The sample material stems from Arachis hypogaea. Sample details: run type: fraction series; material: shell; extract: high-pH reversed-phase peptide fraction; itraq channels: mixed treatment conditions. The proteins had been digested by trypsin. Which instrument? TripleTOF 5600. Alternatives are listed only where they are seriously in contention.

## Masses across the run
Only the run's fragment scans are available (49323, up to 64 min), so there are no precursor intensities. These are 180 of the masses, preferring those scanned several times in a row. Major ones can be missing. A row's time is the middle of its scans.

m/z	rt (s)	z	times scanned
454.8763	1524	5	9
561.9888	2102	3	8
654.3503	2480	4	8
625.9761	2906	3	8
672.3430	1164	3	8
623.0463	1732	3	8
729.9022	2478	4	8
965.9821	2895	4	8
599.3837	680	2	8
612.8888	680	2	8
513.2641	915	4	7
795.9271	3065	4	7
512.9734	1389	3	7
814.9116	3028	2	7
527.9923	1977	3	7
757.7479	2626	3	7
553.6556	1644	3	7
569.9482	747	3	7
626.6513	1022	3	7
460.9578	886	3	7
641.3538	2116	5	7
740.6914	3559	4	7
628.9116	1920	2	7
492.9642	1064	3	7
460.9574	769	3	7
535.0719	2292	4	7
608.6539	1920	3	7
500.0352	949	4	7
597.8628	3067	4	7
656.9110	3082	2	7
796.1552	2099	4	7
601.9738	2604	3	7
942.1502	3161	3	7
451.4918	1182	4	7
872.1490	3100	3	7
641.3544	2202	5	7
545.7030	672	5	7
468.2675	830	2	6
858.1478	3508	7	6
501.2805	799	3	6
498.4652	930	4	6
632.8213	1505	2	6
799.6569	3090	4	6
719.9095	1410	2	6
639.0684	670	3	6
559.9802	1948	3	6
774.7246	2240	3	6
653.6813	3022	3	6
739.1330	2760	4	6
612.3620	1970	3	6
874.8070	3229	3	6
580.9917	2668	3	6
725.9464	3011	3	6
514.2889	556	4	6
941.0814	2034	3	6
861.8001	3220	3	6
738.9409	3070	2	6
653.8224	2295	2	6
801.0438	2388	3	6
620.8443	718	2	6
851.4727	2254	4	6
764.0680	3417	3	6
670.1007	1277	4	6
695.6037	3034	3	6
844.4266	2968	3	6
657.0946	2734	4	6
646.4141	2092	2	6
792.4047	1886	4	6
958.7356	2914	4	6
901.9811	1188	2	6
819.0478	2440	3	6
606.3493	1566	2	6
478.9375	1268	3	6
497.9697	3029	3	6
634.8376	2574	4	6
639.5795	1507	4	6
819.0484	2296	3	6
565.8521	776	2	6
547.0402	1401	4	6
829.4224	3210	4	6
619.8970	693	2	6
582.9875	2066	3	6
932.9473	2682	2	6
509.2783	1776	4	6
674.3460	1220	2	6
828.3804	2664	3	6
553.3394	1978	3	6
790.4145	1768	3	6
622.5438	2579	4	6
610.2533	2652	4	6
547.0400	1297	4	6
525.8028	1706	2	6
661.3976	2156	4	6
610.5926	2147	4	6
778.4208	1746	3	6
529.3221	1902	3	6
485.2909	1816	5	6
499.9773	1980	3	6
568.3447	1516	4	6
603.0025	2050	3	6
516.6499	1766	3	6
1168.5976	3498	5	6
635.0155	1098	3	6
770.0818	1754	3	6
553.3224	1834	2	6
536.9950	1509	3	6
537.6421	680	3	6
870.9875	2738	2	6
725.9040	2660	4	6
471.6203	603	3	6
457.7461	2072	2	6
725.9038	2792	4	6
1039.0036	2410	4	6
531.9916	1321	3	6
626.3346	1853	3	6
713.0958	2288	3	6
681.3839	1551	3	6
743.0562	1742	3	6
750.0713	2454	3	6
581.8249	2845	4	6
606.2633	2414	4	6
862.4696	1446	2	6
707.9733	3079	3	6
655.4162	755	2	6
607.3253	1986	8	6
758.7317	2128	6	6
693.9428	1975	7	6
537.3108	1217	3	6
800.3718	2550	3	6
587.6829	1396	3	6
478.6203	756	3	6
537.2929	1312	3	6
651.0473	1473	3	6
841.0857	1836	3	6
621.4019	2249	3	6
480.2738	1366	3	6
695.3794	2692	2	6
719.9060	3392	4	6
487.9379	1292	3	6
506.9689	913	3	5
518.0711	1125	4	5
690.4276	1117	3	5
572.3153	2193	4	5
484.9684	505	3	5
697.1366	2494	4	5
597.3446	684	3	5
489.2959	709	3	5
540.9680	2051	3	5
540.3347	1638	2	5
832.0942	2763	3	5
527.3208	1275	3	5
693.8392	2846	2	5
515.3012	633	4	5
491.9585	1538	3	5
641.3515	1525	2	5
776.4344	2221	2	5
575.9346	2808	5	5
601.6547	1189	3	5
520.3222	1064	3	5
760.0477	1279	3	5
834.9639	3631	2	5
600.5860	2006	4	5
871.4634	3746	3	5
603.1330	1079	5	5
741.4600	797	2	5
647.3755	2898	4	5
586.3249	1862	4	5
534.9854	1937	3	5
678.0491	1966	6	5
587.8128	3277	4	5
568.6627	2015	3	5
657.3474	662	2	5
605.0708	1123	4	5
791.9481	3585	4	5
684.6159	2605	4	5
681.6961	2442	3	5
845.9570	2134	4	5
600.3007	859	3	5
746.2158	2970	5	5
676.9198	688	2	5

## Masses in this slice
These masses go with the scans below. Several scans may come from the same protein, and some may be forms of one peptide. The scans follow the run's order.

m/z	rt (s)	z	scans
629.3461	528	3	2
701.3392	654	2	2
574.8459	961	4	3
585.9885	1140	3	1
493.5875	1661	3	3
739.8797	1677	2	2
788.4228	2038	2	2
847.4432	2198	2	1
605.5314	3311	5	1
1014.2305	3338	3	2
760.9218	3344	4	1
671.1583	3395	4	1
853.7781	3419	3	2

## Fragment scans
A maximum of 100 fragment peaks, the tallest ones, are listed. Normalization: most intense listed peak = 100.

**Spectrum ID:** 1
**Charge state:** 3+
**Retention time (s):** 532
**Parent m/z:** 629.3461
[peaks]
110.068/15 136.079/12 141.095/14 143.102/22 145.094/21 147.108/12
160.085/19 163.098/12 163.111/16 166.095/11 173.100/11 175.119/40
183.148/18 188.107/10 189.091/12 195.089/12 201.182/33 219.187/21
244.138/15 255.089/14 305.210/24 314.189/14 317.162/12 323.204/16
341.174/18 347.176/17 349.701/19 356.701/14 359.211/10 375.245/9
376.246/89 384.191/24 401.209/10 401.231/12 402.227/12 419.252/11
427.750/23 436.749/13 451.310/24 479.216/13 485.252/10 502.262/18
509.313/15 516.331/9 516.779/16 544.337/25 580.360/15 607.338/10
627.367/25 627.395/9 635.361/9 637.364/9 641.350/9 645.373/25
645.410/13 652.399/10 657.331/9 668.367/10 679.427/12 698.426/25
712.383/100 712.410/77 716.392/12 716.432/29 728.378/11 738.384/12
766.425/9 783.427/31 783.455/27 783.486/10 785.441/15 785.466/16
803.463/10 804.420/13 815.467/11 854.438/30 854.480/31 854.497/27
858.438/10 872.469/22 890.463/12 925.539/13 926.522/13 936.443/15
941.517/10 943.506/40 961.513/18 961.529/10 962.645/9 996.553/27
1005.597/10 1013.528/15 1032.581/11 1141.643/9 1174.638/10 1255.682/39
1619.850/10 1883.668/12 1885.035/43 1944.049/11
Annotated peaks:
m/z 175.119: y1
m/z 305.210: intact tag
m/z 356.701: y6²⁺
m/z 376.246: b1
m/z 384.191: y3-NH3
m/z 401.209: y3
m/z 502.262: y4
m/z 544.337: b3
m/z 627.367: b4-H2O
m/z 698.426: b5-H2O
m/z 712.410: y6
m/z 716.432: b5
m/z 783.427: y7
m/z 785.441: b6-H2O
m/z 803.463: b6
m/z 854.480: y8
m/z 872.469: b7-H2O
m/z 943.506: b8-H2O
m/z 961.529: b8
m/z 996.553: y10
m/z 1032.581: b9
m/z 1174.638: b11
Candidates, best first:
1. (itraq8)-APATASSAAAAPITPER, 0.99
Protein: RRM domain-containing protein (Ahy_B05g074493, A0A444YZ31)

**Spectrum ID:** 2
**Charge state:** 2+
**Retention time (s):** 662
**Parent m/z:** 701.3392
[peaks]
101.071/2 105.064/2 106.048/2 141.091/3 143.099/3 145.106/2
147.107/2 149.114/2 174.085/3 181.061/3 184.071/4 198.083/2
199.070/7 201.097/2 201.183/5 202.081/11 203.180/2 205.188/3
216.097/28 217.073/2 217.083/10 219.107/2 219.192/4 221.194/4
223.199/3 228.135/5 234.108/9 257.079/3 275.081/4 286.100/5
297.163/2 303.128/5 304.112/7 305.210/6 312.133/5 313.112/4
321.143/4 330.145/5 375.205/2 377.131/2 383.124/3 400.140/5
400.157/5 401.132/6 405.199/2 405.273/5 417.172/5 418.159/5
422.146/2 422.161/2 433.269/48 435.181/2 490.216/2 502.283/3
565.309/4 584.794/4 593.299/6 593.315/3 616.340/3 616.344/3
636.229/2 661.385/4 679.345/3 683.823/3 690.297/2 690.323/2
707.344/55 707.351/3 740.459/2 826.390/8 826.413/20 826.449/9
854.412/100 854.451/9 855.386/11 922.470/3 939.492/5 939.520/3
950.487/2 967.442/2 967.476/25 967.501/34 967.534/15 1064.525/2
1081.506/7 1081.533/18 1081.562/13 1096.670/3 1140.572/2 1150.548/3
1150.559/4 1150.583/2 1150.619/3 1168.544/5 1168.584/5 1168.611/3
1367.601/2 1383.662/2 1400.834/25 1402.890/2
Annotated peaks:
m/z 101.071: imm(Q)
m/z 184.071: internal NS-H2O
m/z 202.081: internal NS
m/z 216.097: y2-H2O
m/z 217.083: y2-NH3
m/z 228.135: internal IN
m/z 234.108: y2
m/z 275.081: internal C(cam)N
m/z 303.128: y3-H2O
m/z 304.112: y3-NH3
m/z 305.210: intact tag
m/z 321.143: y3
m/z 375.205: internal NFI
m/z 405.273: a1
m/z 417.172: y4-H2O
m/z 418.159: y4-NH3
m/z 422.146: internal C(cam)NF
m/z 433.269: b1
m/z 435.181: y4
m/z 565.309: a2
m/z 593.299: b2
m/z 679.345: a3
m/z 690.323: b3-NH3
m/z 707.344: b3
m/z 826.413: a4
m/z 854.412: b4
m/z 950.487: b5-NH3
m/z 967.501: b5
m/z 1064.525: b6-NH3
m/z 1081.533: b6
m/z 1140.572: a7
m/z 1150.559: b7-H2O
m/z 1168.584: b7
Candidates, best first:
1. (itraq8)-QC(cam)NFINSQS, 0.99
Protein: peroxidase (Ahy_A04g020868, A0A445DIV1)

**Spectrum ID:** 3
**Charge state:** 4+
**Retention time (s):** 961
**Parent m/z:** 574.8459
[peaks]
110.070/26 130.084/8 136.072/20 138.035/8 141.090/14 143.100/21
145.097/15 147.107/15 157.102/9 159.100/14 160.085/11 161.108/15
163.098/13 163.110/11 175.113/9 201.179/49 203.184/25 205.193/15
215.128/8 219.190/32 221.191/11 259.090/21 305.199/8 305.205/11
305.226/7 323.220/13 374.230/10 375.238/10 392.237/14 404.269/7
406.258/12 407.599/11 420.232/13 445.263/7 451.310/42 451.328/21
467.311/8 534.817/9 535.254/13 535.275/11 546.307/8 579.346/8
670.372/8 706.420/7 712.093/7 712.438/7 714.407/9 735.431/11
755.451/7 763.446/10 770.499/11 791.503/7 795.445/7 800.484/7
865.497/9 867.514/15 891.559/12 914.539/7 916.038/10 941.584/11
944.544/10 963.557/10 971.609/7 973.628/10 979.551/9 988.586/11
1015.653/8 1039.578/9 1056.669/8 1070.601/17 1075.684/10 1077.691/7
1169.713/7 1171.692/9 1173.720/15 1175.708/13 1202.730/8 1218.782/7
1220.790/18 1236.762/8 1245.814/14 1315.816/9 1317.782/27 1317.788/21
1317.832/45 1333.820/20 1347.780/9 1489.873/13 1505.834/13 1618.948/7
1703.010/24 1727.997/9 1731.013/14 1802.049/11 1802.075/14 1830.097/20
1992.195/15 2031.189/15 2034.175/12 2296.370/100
Annotated peaks:
m/z 110.070: imm(H)
m/z 392.237: y4²⁺
m/z 406.258: b1
m/z 451.310: y1
m/z 534.817: y7²⁺
m/z 795.445: y11²⁺
m/z 865.497: b13²⁺
m/z 941.584: b6
m/z 1070.601: b7
m/z 1703.010: y12
m/z 1802.049: y13
Candidates, best first:
1. (itraq8)-TSVLVHERATLFANK(itraq8) as its M+2 isotope, 0.65
2. something else, 0.35
Protein: RRM domain-containing protein (Ahy_B05g074493, A0A444YZ31), if the peptide is right

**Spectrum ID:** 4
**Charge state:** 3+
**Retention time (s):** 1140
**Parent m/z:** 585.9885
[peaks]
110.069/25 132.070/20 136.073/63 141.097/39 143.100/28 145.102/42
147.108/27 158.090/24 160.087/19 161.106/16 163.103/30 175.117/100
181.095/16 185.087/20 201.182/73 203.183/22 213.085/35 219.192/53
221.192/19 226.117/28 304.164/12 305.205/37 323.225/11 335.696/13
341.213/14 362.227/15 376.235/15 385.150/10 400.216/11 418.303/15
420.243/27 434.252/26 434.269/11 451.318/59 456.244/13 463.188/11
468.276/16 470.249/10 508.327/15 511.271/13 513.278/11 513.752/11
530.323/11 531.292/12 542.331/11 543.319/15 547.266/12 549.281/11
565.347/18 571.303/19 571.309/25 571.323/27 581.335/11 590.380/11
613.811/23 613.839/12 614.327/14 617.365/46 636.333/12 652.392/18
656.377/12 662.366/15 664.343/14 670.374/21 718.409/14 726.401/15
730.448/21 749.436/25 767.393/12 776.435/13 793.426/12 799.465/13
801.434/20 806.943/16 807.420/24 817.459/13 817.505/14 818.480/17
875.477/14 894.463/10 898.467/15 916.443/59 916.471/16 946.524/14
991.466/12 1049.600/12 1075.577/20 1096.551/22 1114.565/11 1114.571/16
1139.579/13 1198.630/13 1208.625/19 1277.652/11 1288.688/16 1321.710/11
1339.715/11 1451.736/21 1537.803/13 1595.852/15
Annotated peaks:
m/z 136.073: imm(Y)
m/z 158.090: y1-NH3
m/z 175.117: y1
m/z 304.164: y2
m/z 400.216: y3-NH3
m/z 468.276: b1
m/z 470.249: b5²⁺
m/z 513.752: b6²⁺
m/z 530.323: y4
m/z 613.811: b8²⁺
m/z 617.365: y5
m/z 636.333: y11-NH3²⁺
m/z 670.374: b9²⁺
m/z 730.448: y6
m/z 793.426: b4-NH3
m/z 799.465: y7-H2O
m/z 946.524: y8
m/z 1075.577: y9
m/z 1139.579: b7
m/z 1208.625: b8-H2O
m/z 1288.688: y11
m/z 1321.710: b9-H2O
m/z 1339.715: b9
Candidates, best first:
1. (itraq8)-YGREESISLLER, 0.99
Protein: Uncharacterized protein (Ahy_A07g034437, A0A445CBU8)

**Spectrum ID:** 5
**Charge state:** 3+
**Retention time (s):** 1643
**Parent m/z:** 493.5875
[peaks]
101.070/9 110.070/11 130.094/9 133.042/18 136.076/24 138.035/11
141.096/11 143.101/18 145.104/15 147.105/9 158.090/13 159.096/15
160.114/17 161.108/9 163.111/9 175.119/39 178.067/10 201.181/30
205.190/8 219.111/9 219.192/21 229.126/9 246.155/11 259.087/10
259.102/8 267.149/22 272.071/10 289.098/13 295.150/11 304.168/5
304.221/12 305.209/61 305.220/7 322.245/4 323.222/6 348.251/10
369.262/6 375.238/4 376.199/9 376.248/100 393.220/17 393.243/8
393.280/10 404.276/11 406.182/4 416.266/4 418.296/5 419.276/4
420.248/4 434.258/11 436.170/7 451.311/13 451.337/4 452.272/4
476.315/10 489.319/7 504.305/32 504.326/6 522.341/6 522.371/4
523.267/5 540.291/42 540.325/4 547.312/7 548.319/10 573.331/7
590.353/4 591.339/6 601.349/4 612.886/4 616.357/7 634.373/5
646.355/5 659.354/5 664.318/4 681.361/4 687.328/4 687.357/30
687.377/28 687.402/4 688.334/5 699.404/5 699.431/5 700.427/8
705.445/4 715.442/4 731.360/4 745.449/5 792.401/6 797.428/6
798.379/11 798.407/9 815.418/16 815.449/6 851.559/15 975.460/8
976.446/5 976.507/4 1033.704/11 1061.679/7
Annotated peaks:
m/z 101.070: imm(Q)
m/z 133.042: imm(C(cam))
m/z 158.090: y1-NH3
m/z 175.119: y1
m/z 229.126: y2-NH3
m/z 246.155: y2
m/z 348.251: a1
m/z 376.199: y3-NH3
m/z 376.248: b1
m/z 393.220: y3
m/z 476.315: a2
m/z 504.305: b2
m/z 523.267: y4-NH3
m/z 540.291: y4
m/z 687.357: y5
m/z 792.401: b4
m/z 815.418: y6
m/z 975.460: y7
Candidates, best first:
1. (itraq8)-AQC(cam)QFFFAR, 0.99
Protein: peroxidase (Ahy_A04g020868, A0A445DIV1)

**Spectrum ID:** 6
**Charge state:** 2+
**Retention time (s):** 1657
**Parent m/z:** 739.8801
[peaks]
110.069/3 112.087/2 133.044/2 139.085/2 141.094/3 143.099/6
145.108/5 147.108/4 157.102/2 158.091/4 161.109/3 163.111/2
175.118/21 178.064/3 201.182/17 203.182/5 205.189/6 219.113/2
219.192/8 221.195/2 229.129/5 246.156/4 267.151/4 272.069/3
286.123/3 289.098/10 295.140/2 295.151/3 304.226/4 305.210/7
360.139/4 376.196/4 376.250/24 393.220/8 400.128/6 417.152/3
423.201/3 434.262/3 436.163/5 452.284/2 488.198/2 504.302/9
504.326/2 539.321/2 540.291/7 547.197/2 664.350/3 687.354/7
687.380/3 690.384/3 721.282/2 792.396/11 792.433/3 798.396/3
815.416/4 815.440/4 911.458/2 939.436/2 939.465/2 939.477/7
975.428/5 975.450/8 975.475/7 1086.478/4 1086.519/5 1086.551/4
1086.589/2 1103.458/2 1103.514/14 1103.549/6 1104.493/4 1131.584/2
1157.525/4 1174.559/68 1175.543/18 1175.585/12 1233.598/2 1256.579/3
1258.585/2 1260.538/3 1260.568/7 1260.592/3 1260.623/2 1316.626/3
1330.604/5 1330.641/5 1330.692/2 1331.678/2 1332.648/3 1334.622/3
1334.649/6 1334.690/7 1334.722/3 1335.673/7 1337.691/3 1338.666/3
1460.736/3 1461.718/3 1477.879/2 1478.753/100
The same neutral mass as scan 5, at another charge and at about the same time. Shared peaks include that scan's b4, y1, y2, y3, y4, y5, y6 and y7.
Annotated peaks:
m/z 112.087: imm(R-NH3)
m/z 133.044: imm(C(cam))
m/z 158.091: y1-NH3
m/z 175.118: y1
m/z 229.129: y2-NH3
m/z 246.156: y2
m/z 305.210: intact tag
m/z 376.196: y3-NH3
m/z 376.250: b1
m/z 393.220: y3
m/z 417.152: internal QC(cam)Q
m/z 423.201: internal QFF
m/z 436.163: internal C(cam)QF
m/z 504.302: b2
m/z 540.291: y4
m/z 687.354: y5
m/z 792.396: b4
m/z 798.396: y6-NH3
m/z 815.416: y6
m/z 939.465: b5
m/z 975.450: y7
m/z 1086.478: y8-NH3
m/z 1086.519: b6
m/z 1103.514: y8
m/z 1233.598: b7
m/z 1478.753: parent
Candidates, best first:
1. (itraq8)-AQC(cam)QFFFAR, 0.99
Protein: peroxidase (Ahy_A04g020868, A0A445DIV1)

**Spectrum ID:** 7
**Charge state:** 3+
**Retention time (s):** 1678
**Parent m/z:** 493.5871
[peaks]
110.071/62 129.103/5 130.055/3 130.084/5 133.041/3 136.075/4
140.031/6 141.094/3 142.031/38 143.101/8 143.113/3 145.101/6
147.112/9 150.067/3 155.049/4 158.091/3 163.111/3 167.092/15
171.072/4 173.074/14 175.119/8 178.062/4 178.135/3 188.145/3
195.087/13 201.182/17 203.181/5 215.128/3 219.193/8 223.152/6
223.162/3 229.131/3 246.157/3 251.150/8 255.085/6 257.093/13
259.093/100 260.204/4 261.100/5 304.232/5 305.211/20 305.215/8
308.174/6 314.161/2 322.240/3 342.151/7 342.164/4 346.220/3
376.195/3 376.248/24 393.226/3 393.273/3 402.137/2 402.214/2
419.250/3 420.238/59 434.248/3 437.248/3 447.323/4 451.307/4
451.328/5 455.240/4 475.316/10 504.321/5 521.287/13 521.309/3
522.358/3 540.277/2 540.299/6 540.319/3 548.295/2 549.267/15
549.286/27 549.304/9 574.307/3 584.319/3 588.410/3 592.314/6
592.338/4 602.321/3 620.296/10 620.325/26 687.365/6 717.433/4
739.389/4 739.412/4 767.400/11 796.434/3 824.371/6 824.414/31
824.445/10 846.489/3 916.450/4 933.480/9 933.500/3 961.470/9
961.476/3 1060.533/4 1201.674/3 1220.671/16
The same precursor as scan 5. The peaks in common include scan 5's b1, y1, y2, y3, y4 and y5.
Annotated peaks:
m/z 158.091: y1-NH3
m/z 175.119: y1
m/z 229.131: y2-NH3
m/z 246.157: y2
m/z 305.215: intact tag
m/z 376.195: y3-NH3
m/z 376.248: b1
m/z 393.226: y3
m/z 540.299: y4
m/z 687.365: y5
Candidates, best first:
1. (itraq8)-AQC(cam)QFFFAR, 0.90
Protein: peroxidase (Ahy_A04g020868, A0A445DIV1)

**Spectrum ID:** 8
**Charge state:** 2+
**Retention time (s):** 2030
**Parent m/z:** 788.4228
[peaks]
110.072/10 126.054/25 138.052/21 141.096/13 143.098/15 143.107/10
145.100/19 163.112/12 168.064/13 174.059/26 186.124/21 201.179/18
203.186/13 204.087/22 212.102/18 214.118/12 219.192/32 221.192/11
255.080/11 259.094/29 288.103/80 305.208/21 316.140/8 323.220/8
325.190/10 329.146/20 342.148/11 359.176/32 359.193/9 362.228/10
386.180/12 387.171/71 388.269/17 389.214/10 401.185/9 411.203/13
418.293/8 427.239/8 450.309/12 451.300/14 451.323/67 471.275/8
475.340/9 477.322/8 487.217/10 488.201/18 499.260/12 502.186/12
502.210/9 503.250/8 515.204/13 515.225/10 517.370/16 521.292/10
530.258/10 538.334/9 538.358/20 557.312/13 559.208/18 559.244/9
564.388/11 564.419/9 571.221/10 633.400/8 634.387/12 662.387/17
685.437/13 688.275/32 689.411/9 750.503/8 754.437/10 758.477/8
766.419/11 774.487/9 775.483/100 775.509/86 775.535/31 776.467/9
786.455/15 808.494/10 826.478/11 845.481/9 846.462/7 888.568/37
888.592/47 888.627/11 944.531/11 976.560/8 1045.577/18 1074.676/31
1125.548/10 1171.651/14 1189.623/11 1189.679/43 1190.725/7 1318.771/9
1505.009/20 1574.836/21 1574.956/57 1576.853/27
Annotated peaks:
m/z 174.059: b1
m/z 288.103: b2
m/z 325.190: internal LPN
m/z 329.146: internal NVD
m/z 359.176: a3
m/z 387.171: b3
m/z 451.323: y1
m/z 559.208: b5
m/z 688.275: b6
m/z 758.477: y4-NH3
m/z 775.509: y4
m/z 888.592: y5
m/z 1125.548: b10
m/z 1171.651: y8-H2O
m/z 1189.679: y8
Candidates, best first:
1. (ac)-MNVDGELPNIK(itraq8), 0.99
Protein: Signal recognition particle 19 kDa protein (Ahy_B01g056470, A0A445AYY7)

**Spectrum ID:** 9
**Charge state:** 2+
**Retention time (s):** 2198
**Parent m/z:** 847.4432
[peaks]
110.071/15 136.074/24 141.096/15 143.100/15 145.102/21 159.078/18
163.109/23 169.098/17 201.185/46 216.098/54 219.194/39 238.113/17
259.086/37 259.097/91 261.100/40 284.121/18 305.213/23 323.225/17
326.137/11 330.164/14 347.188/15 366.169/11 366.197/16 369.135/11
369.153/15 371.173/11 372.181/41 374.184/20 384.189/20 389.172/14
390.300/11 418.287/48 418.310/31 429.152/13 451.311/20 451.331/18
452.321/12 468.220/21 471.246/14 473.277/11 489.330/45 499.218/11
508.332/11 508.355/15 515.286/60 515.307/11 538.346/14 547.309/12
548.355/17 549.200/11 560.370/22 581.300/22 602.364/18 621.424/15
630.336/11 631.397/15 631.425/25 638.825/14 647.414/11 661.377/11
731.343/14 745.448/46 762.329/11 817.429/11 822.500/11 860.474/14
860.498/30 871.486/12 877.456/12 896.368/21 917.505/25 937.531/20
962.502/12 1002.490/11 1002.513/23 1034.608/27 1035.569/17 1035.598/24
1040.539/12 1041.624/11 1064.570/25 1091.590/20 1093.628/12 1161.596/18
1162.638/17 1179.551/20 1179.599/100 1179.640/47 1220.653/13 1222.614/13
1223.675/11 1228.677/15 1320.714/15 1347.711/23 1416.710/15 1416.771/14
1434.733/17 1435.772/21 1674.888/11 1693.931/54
Annotated peaks:
m/z 305.213: intact tag
m/z 330.164: y3-NH3
m/z 347.188: y3
m/z 384.189: internal PASQ
m/z 390.300: a1
m/z 489.330: b2
m/z 515.286: y5
m/z 560.370: b3
m/z 631.397: b4
m/z 745.448: b5
m/z 860.474: b6
m/z 917.505: b7
m/z 1064.570: b8
m/z 1161.596: b9-H2O
m/z 1179.599: b9
m/z 1347.711: b11
m/z 1416.710: b12-H2O
m/z 1434.733: b12
Candidates, best first:
1. (itraq8)-IAAANN(deam)GFDPASQL, 0.99
Protein: Major facilitator superfamily (MFS) profile domain-containing protein (Ahy_B05g078617, A0A444Z7N5)

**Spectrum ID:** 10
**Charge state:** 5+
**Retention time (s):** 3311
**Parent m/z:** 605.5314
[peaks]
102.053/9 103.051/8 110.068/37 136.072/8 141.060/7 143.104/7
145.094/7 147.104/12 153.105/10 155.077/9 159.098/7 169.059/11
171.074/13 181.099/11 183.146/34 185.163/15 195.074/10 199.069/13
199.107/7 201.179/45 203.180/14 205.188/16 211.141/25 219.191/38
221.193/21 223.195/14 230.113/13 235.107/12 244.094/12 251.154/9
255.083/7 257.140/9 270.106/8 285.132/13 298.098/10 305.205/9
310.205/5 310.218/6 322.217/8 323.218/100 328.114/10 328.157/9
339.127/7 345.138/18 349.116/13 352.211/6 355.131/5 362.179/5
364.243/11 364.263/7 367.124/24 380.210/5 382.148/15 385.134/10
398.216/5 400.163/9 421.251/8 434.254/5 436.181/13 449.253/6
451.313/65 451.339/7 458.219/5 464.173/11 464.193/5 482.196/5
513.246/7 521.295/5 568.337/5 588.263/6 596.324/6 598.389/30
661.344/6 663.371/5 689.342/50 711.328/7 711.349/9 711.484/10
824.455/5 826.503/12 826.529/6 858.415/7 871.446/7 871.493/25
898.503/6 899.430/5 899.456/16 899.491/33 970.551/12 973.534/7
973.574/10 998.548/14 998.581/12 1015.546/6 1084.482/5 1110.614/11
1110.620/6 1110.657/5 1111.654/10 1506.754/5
Annotated peaks:
m/z 451.313: y1
m/z 598.389: y2
m/z 661.344: a4
m/z 689.342: b4
m/z 711.484: y3
m/z 826.503: y4
m/z 899.491: b6
m/z 970.551: a7
m/z 973.574: y5
m/z 998.548: b7
m/z 1110.620: y6
Candidates, best first:
1. (itraq8)-Q(-nh3)GESPLVLTQDFPTLHFDIFK(itraq8), 0.35
2. something else, 0.65
Protein: Uncharacterized protein (Ahy_A05g023777, A0A445D4P0), if the peptide is right

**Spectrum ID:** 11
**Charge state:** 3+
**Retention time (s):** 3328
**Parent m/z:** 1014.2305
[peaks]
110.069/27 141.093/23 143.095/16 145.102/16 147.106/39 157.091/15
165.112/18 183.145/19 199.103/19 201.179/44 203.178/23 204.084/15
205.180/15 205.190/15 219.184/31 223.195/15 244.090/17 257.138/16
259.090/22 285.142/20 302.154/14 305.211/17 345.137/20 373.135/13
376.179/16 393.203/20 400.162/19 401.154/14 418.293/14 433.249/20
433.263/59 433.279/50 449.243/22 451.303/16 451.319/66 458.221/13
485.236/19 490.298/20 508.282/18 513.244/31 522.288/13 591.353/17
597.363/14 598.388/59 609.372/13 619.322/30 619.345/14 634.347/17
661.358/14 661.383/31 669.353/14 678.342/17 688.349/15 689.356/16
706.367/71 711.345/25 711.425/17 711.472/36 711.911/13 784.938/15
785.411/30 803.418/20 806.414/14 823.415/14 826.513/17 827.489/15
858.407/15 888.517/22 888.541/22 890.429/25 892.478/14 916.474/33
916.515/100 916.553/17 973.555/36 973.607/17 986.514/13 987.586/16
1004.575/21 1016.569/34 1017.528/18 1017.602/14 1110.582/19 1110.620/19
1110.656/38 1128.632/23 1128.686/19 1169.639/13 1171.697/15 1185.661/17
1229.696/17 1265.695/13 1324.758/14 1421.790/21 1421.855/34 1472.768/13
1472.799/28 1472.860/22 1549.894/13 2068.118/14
Annotated peaks:
m/z 110.069: imm(H)
m/z 305.211: intact tag
m/z 400.162: internal HFD
m/z 433.279: b1
m/z 451.319: y1
m/z 490.298: b2
m/z 513.244: internal LHFD
m/z 598.388: y2
m/z 619.345: b3
m/z 688.349: b4-H2O
m/z 706.367: b4
m/z 711.345: internal PTLHFD
m/z 711.472: y3
m/z 784.938: y10²⁺
m/z 785.411: b5-H2O
m/z 803.418: b5
m/z 826.513: y4
m/z 916.515: b6
m/z 973.555: y5
m/z 1110.620: y6
m/z 1110.656: b8-H2O
m/z 1229.696: b9
m/z 1324.758: y8
m/z 1421.790: y9
m/z 1472.799: b11
m/z 2068.118: b16
Candidates, best first:
1. (itraq8)-QGESPLVLTQDFPTLHFDIFK(itraq8), 0.99
Protein: Uncharacterized protein (Ahy_A05g023777, A0A445D4P0)

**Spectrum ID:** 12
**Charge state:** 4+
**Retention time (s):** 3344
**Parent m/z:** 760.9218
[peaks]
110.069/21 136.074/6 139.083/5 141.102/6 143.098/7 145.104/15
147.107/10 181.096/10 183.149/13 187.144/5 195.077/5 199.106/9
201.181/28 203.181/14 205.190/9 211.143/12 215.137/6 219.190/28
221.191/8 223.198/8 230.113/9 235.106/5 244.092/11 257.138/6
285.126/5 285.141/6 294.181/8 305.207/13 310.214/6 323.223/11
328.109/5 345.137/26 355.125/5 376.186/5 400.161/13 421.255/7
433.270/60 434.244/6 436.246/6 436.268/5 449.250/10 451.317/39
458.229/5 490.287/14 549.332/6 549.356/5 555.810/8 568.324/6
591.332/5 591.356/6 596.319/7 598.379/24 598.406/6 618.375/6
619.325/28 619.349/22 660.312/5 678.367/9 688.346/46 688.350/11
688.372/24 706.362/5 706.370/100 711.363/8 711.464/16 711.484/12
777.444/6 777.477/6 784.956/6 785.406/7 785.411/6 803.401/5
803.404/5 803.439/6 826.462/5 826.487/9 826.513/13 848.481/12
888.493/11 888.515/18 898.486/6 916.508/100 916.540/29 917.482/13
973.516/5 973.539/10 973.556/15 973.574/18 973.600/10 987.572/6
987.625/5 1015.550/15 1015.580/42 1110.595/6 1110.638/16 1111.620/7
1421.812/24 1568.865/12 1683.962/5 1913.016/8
Same neutral mass as scan 11, at another charge and at about the same time. Shared peaks include scan 11's b6, y1, y2, y3, y5, y6, y9 and y10²⁺.
Annotated peaks:
m/z 110.069: imm(H)
m/z 181.096: internal PT-H2O
m/z 183.149: internal PL-CO
m/z 187.144: internal LT-CO
m/z 199.106: internal PT
m/z 211.143: internal PL
m/z 215.137: internal LT
m/z 230.113: internal TQ
m/z 244.092: internal QD
m/z 310.214: internal PLV
m/z 345.137: internal TQD
m/z 376.186: internal FDI
m/z 400.161: internal HFD
m/z 433.270: b1
m/z 449.250: internal PTLH
m/z 451.317: y1
m/z 490.287: b2
m/z 555.810: y6²⁺
m/z 591.332: a3
m/z 596.319: internal PTLHF
m/z 598.379: y2
m/z 619.325: b3
m/z 678.367: a4
m/z 688.350: b4-H2O
m/z 706.370: b4
m/z 711.464: y3
m/z 784.956: y10²⁺
m/z 785.411: b5-H2O
m/z 803.404: b5
m/z 826.487: y4
m/z 898.486: b6-H2O
m/z 916.508: b6
m/z 973.574: y5
m/z 987.572: a7
m/z 1015.580: b7
m/z 1110.638: y6
m/z 1111.620: b8-NH3
m/z 1421.812: y9
m/z 1568.865: y10
m/z 1913.016: y13
Candidates, best first:
1. (itraq8)-QGESPLVLTQDFPTLHFDIFK(itraq8), 0.99
Protein: Uncharacterized protein (Ahy_A05g023777, A0A445D4P0)

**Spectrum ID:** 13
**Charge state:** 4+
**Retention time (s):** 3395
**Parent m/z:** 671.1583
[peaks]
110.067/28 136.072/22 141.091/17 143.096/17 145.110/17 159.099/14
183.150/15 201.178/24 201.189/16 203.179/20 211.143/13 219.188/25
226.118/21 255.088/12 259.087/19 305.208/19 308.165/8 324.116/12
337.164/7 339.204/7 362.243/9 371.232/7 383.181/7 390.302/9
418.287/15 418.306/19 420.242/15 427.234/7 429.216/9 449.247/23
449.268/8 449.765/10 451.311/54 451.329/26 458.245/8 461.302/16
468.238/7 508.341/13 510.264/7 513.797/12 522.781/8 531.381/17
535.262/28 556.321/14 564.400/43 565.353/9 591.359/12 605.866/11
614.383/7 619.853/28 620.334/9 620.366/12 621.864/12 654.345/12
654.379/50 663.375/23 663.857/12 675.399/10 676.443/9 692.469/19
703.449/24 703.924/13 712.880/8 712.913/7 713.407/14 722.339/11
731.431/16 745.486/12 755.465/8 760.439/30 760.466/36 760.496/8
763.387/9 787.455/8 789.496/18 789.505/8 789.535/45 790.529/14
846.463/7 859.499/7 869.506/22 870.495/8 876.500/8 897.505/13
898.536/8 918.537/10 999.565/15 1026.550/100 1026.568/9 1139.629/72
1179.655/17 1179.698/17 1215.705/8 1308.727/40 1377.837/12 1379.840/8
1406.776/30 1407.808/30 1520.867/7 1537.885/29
Annotated peaks:
m/z 339.204: internal PQL
m/z 451.311: y1
m/z 461.302: b2
m/z 564.400: y2
m/z 619.853: b9²⁺
m/z 663.375: b10²⁺
m/z 692.469: y3
m/z 712.913: b11²⁺
m/z 760.439: b5
m/z 789.505: y4
m/z 869.506: a6
m/z 897.505: b6
m/z 1026.550: b7
m/z 1139.629: b8
m/z 1406.776: b11-H2O
m/z 1537.885: b12
Candidates, best first:
1. (itraq8)-GVEIGHELVSVLLLEPQLK(itraq8), 0.99
Protein: RRM domain-containing protein (Ahy_B05g074493, A0A444YZ31)

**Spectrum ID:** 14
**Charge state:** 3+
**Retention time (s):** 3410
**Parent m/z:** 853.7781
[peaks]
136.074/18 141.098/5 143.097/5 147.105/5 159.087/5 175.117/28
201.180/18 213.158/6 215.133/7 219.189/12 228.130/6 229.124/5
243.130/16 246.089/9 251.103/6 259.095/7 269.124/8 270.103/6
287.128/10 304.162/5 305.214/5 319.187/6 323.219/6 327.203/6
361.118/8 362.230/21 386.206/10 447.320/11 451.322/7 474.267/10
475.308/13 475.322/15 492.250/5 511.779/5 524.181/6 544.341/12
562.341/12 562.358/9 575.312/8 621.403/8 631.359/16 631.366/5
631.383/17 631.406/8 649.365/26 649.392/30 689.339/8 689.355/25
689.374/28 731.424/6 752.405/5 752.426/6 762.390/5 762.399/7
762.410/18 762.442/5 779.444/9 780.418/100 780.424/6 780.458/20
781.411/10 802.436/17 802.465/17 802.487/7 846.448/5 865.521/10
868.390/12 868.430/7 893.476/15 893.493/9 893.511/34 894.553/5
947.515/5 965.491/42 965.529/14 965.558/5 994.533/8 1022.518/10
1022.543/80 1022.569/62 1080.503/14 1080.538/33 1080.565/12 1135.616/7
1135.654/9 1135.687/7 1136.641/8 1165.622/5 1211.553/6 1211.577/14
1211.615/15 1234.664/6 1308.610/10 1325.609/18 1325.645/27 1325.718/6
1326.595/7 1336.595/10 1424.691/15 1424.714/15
Annotated peaks:
m/z 136.074: imm(Y)
m/z 175.117: y1
m/z 229.124: y4-NH3²⁺
m/z 304.162: y2
m/z 305.214: intact tag
m/z 327.203: internal IVN
m/z 361.118: internal NMD
m/z 362.230: b1
m/z 386.206: y3-NH3
m/z 447.320: a2
m/z 474.267: y4
m/z 475.322: b2
m/z 524.181: internal NMDY
m/z 544.341: b3-H2O
m/z 562.358: b3
m/z 575.312: y5
m/z 631.366: b4-H2O
m/z 649.392: b4
m/z 689.355: y6
m/z 752.426: a5
m/z 762.410: b5-H2O
m/z 780.424: b5
m/z 802.436: y7
m/z 893.511: b6
m/z 965.491: y8
m/z 1022.543: b7
m/z 1080.538: y9
m/z 1135.616: b8
m/z 1211.577: y10
m/z 1308.610: y11-NH3
m/z 1325.609: y11
m/z 1424.691: y12
Candidates, best first:
1. (itraq8)-GLSSMIEIVNMDYINTAVER, 0.99
Protein: Putative cinnamyl alcohol dehydrogenase (Ahy_B09g099967, A0A444XVB0)

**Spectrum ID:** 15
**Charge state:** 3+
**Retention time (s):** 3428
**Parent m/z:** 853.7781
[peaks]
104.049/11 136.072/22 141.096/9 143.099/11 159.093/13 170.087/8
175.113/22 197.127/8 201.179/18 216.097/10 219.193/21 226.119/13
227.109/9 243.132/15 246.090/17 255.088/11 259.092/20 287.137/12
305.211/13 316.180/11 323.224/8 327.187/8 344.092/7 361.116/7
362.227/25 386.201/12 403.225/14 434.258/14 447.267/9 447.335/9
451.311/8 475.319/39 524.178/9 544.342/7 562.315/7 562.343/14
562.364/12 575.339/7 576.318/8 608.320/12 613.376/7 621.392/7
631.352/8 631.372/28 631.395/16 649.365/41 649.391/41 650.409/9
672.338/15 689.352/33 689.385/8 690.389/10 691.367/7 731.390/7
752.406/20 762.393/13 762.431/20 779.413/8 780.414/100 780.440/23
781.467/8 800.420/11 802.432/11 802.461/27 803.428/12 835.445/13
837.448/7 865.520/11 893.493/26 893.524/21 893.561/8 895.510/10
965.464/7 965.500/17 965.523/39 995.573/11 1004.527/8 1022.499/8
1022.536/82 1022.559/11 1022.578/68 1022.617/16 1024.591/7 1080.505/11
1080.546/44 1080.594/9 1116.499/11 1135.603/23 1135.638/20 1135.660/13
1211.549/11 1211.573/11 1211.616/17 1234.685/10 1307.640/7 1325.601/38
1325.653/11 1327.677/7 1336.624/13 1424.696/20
Same precursor as scan 14 and at about the same time. Shared peaks include that scan's b8, y6, y7, y8, y9, y10, y11 and y12.
Annotated peaks:
m/z 104.049: imm(M)
m/z 136.072: imm(Y)
m/z 287.137: y2-NH3
m/z 305.211: intact tag
m/z 361.116: internal NMD
m/z 362.227: b1
m/z 386.201: y3-NH3
m/z 403.225: y3
m/z 475.319: b2
m/z 524.178: internal NMDY
m/z 544.342: b3-H2O
m/z 562.343: b3
m/z 631.372: b4-H2O
m/z 649.391: b4
m/z 672.338: y6-NH3
m/z 689.352: y6
m/z 762.393: b5-H2O
m/z 780.414: b5
m/z 802.432: y7
m/z 893.493: b6
m/z 965.500: y8
m/z 1004.527: b7-H2O
m/z 1022.559: b7
m/z 1080.546: y9
m/z 1135.638: b8
m/z 1211.573: y10
m/z 1234.685: b9
m/z 1325.601: y11
m/z 1424.696: y12
Candidates, best first:
1. (itraq8)-GLSSMIEIVNMDYINTAVER, 0.99
Protein: Putative cinnamyl alcohol dehydrogenase (Ahy_B09g099967, A0A444XVB0)

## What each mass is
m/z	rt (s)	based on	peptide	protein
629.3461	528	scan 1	(itraq8)-APATASSAAAAPITPER	RRM domain-containing protein (A0A444YZ31)
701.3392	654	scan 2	(itraq8)-QC(cam)NFINSQS	peroxidase (A0A445DIV1)
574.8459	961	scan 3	(itraq8)-TSVLVHERATLFANK(itraq8) as its M+2 isotope (uncertain)	RRM domain-containing protein (A0A444YZ31), if the peptide is right
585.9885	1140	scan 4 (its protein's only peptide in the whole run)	(itraq8)-YGREESISLLER	Uncharacterized protein (A0A445CBU8) (rests on one peptide)
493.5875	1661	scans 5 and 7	(itraq8)-AQC(cam)QFFFAR	peroxidase (A0A445DIV1)
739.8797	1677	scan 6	(itraq8)-AQC(cam)QFFFAR	peroxidase (A0A445DIV1)
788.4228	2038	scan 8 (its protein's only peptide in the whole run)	(ac)-MNVDGELPNIK(itraq8)	Signal recognition particle 19 kDa protein (A0A445AYY7) (rests on one peptide)
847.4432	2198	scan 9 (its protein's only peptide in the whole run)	(itraq8)-IAAANN(deam)GFDPASQL	Major facilitator superfamily (MFS) profile domain-containing protein (A0A444Z7N5) (rests on one peptide)
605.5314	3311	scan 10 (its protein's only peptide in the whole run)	(itraq8)-Q(-nh3)GESPLVLTQDFPTLHFDIFK(itraq8) (only a guess)	Uncharacterized protein (A0A445D4P0), if the peptide is right (rests on one peptide)
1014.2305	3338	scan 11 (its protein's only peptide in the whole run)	(itraq8)-QGESPLVLTQDFPTLHFDIFK(itraq8)	Uncharacterized protein (A0A445D4P0) (rests on one peptide)
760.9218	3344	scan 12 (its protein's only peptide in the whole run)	(itraq8)-QGESPLVLTQDFPTLHFDIFK(itraq8)	Uncharacterized protein (A0A445D4P0) (rests on one peptide)
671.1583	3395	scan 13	(itraq8)-GVEIGHELVSVLLLEPQLK(itraq8)	RRM domain-containing protein (A0A444YZ31)
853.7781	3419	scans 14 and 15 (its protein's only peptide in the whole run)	(itraq8)-GLSSMIEIVNMDYINTAVER	Putative cinnamyl alcohol dehydrogenase (A0A444XVB0) (rests on one peptide)

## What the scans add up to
- Scans 1 and 13: 2 peptides of RRM domain-containing protein (Ahy_B05g074493, A0A444YZ31). These scans cover residues 209-227 and 1857-1873 of its 2881 residues. Scan 3 may belong here too.
- Scans 2, 5, 6 and 7: 2 peptides of peroxidase (Ahy_A04g020868, A0A445DIV1). These scans cover residues 325-333 and 567-575 of its 1189 residues.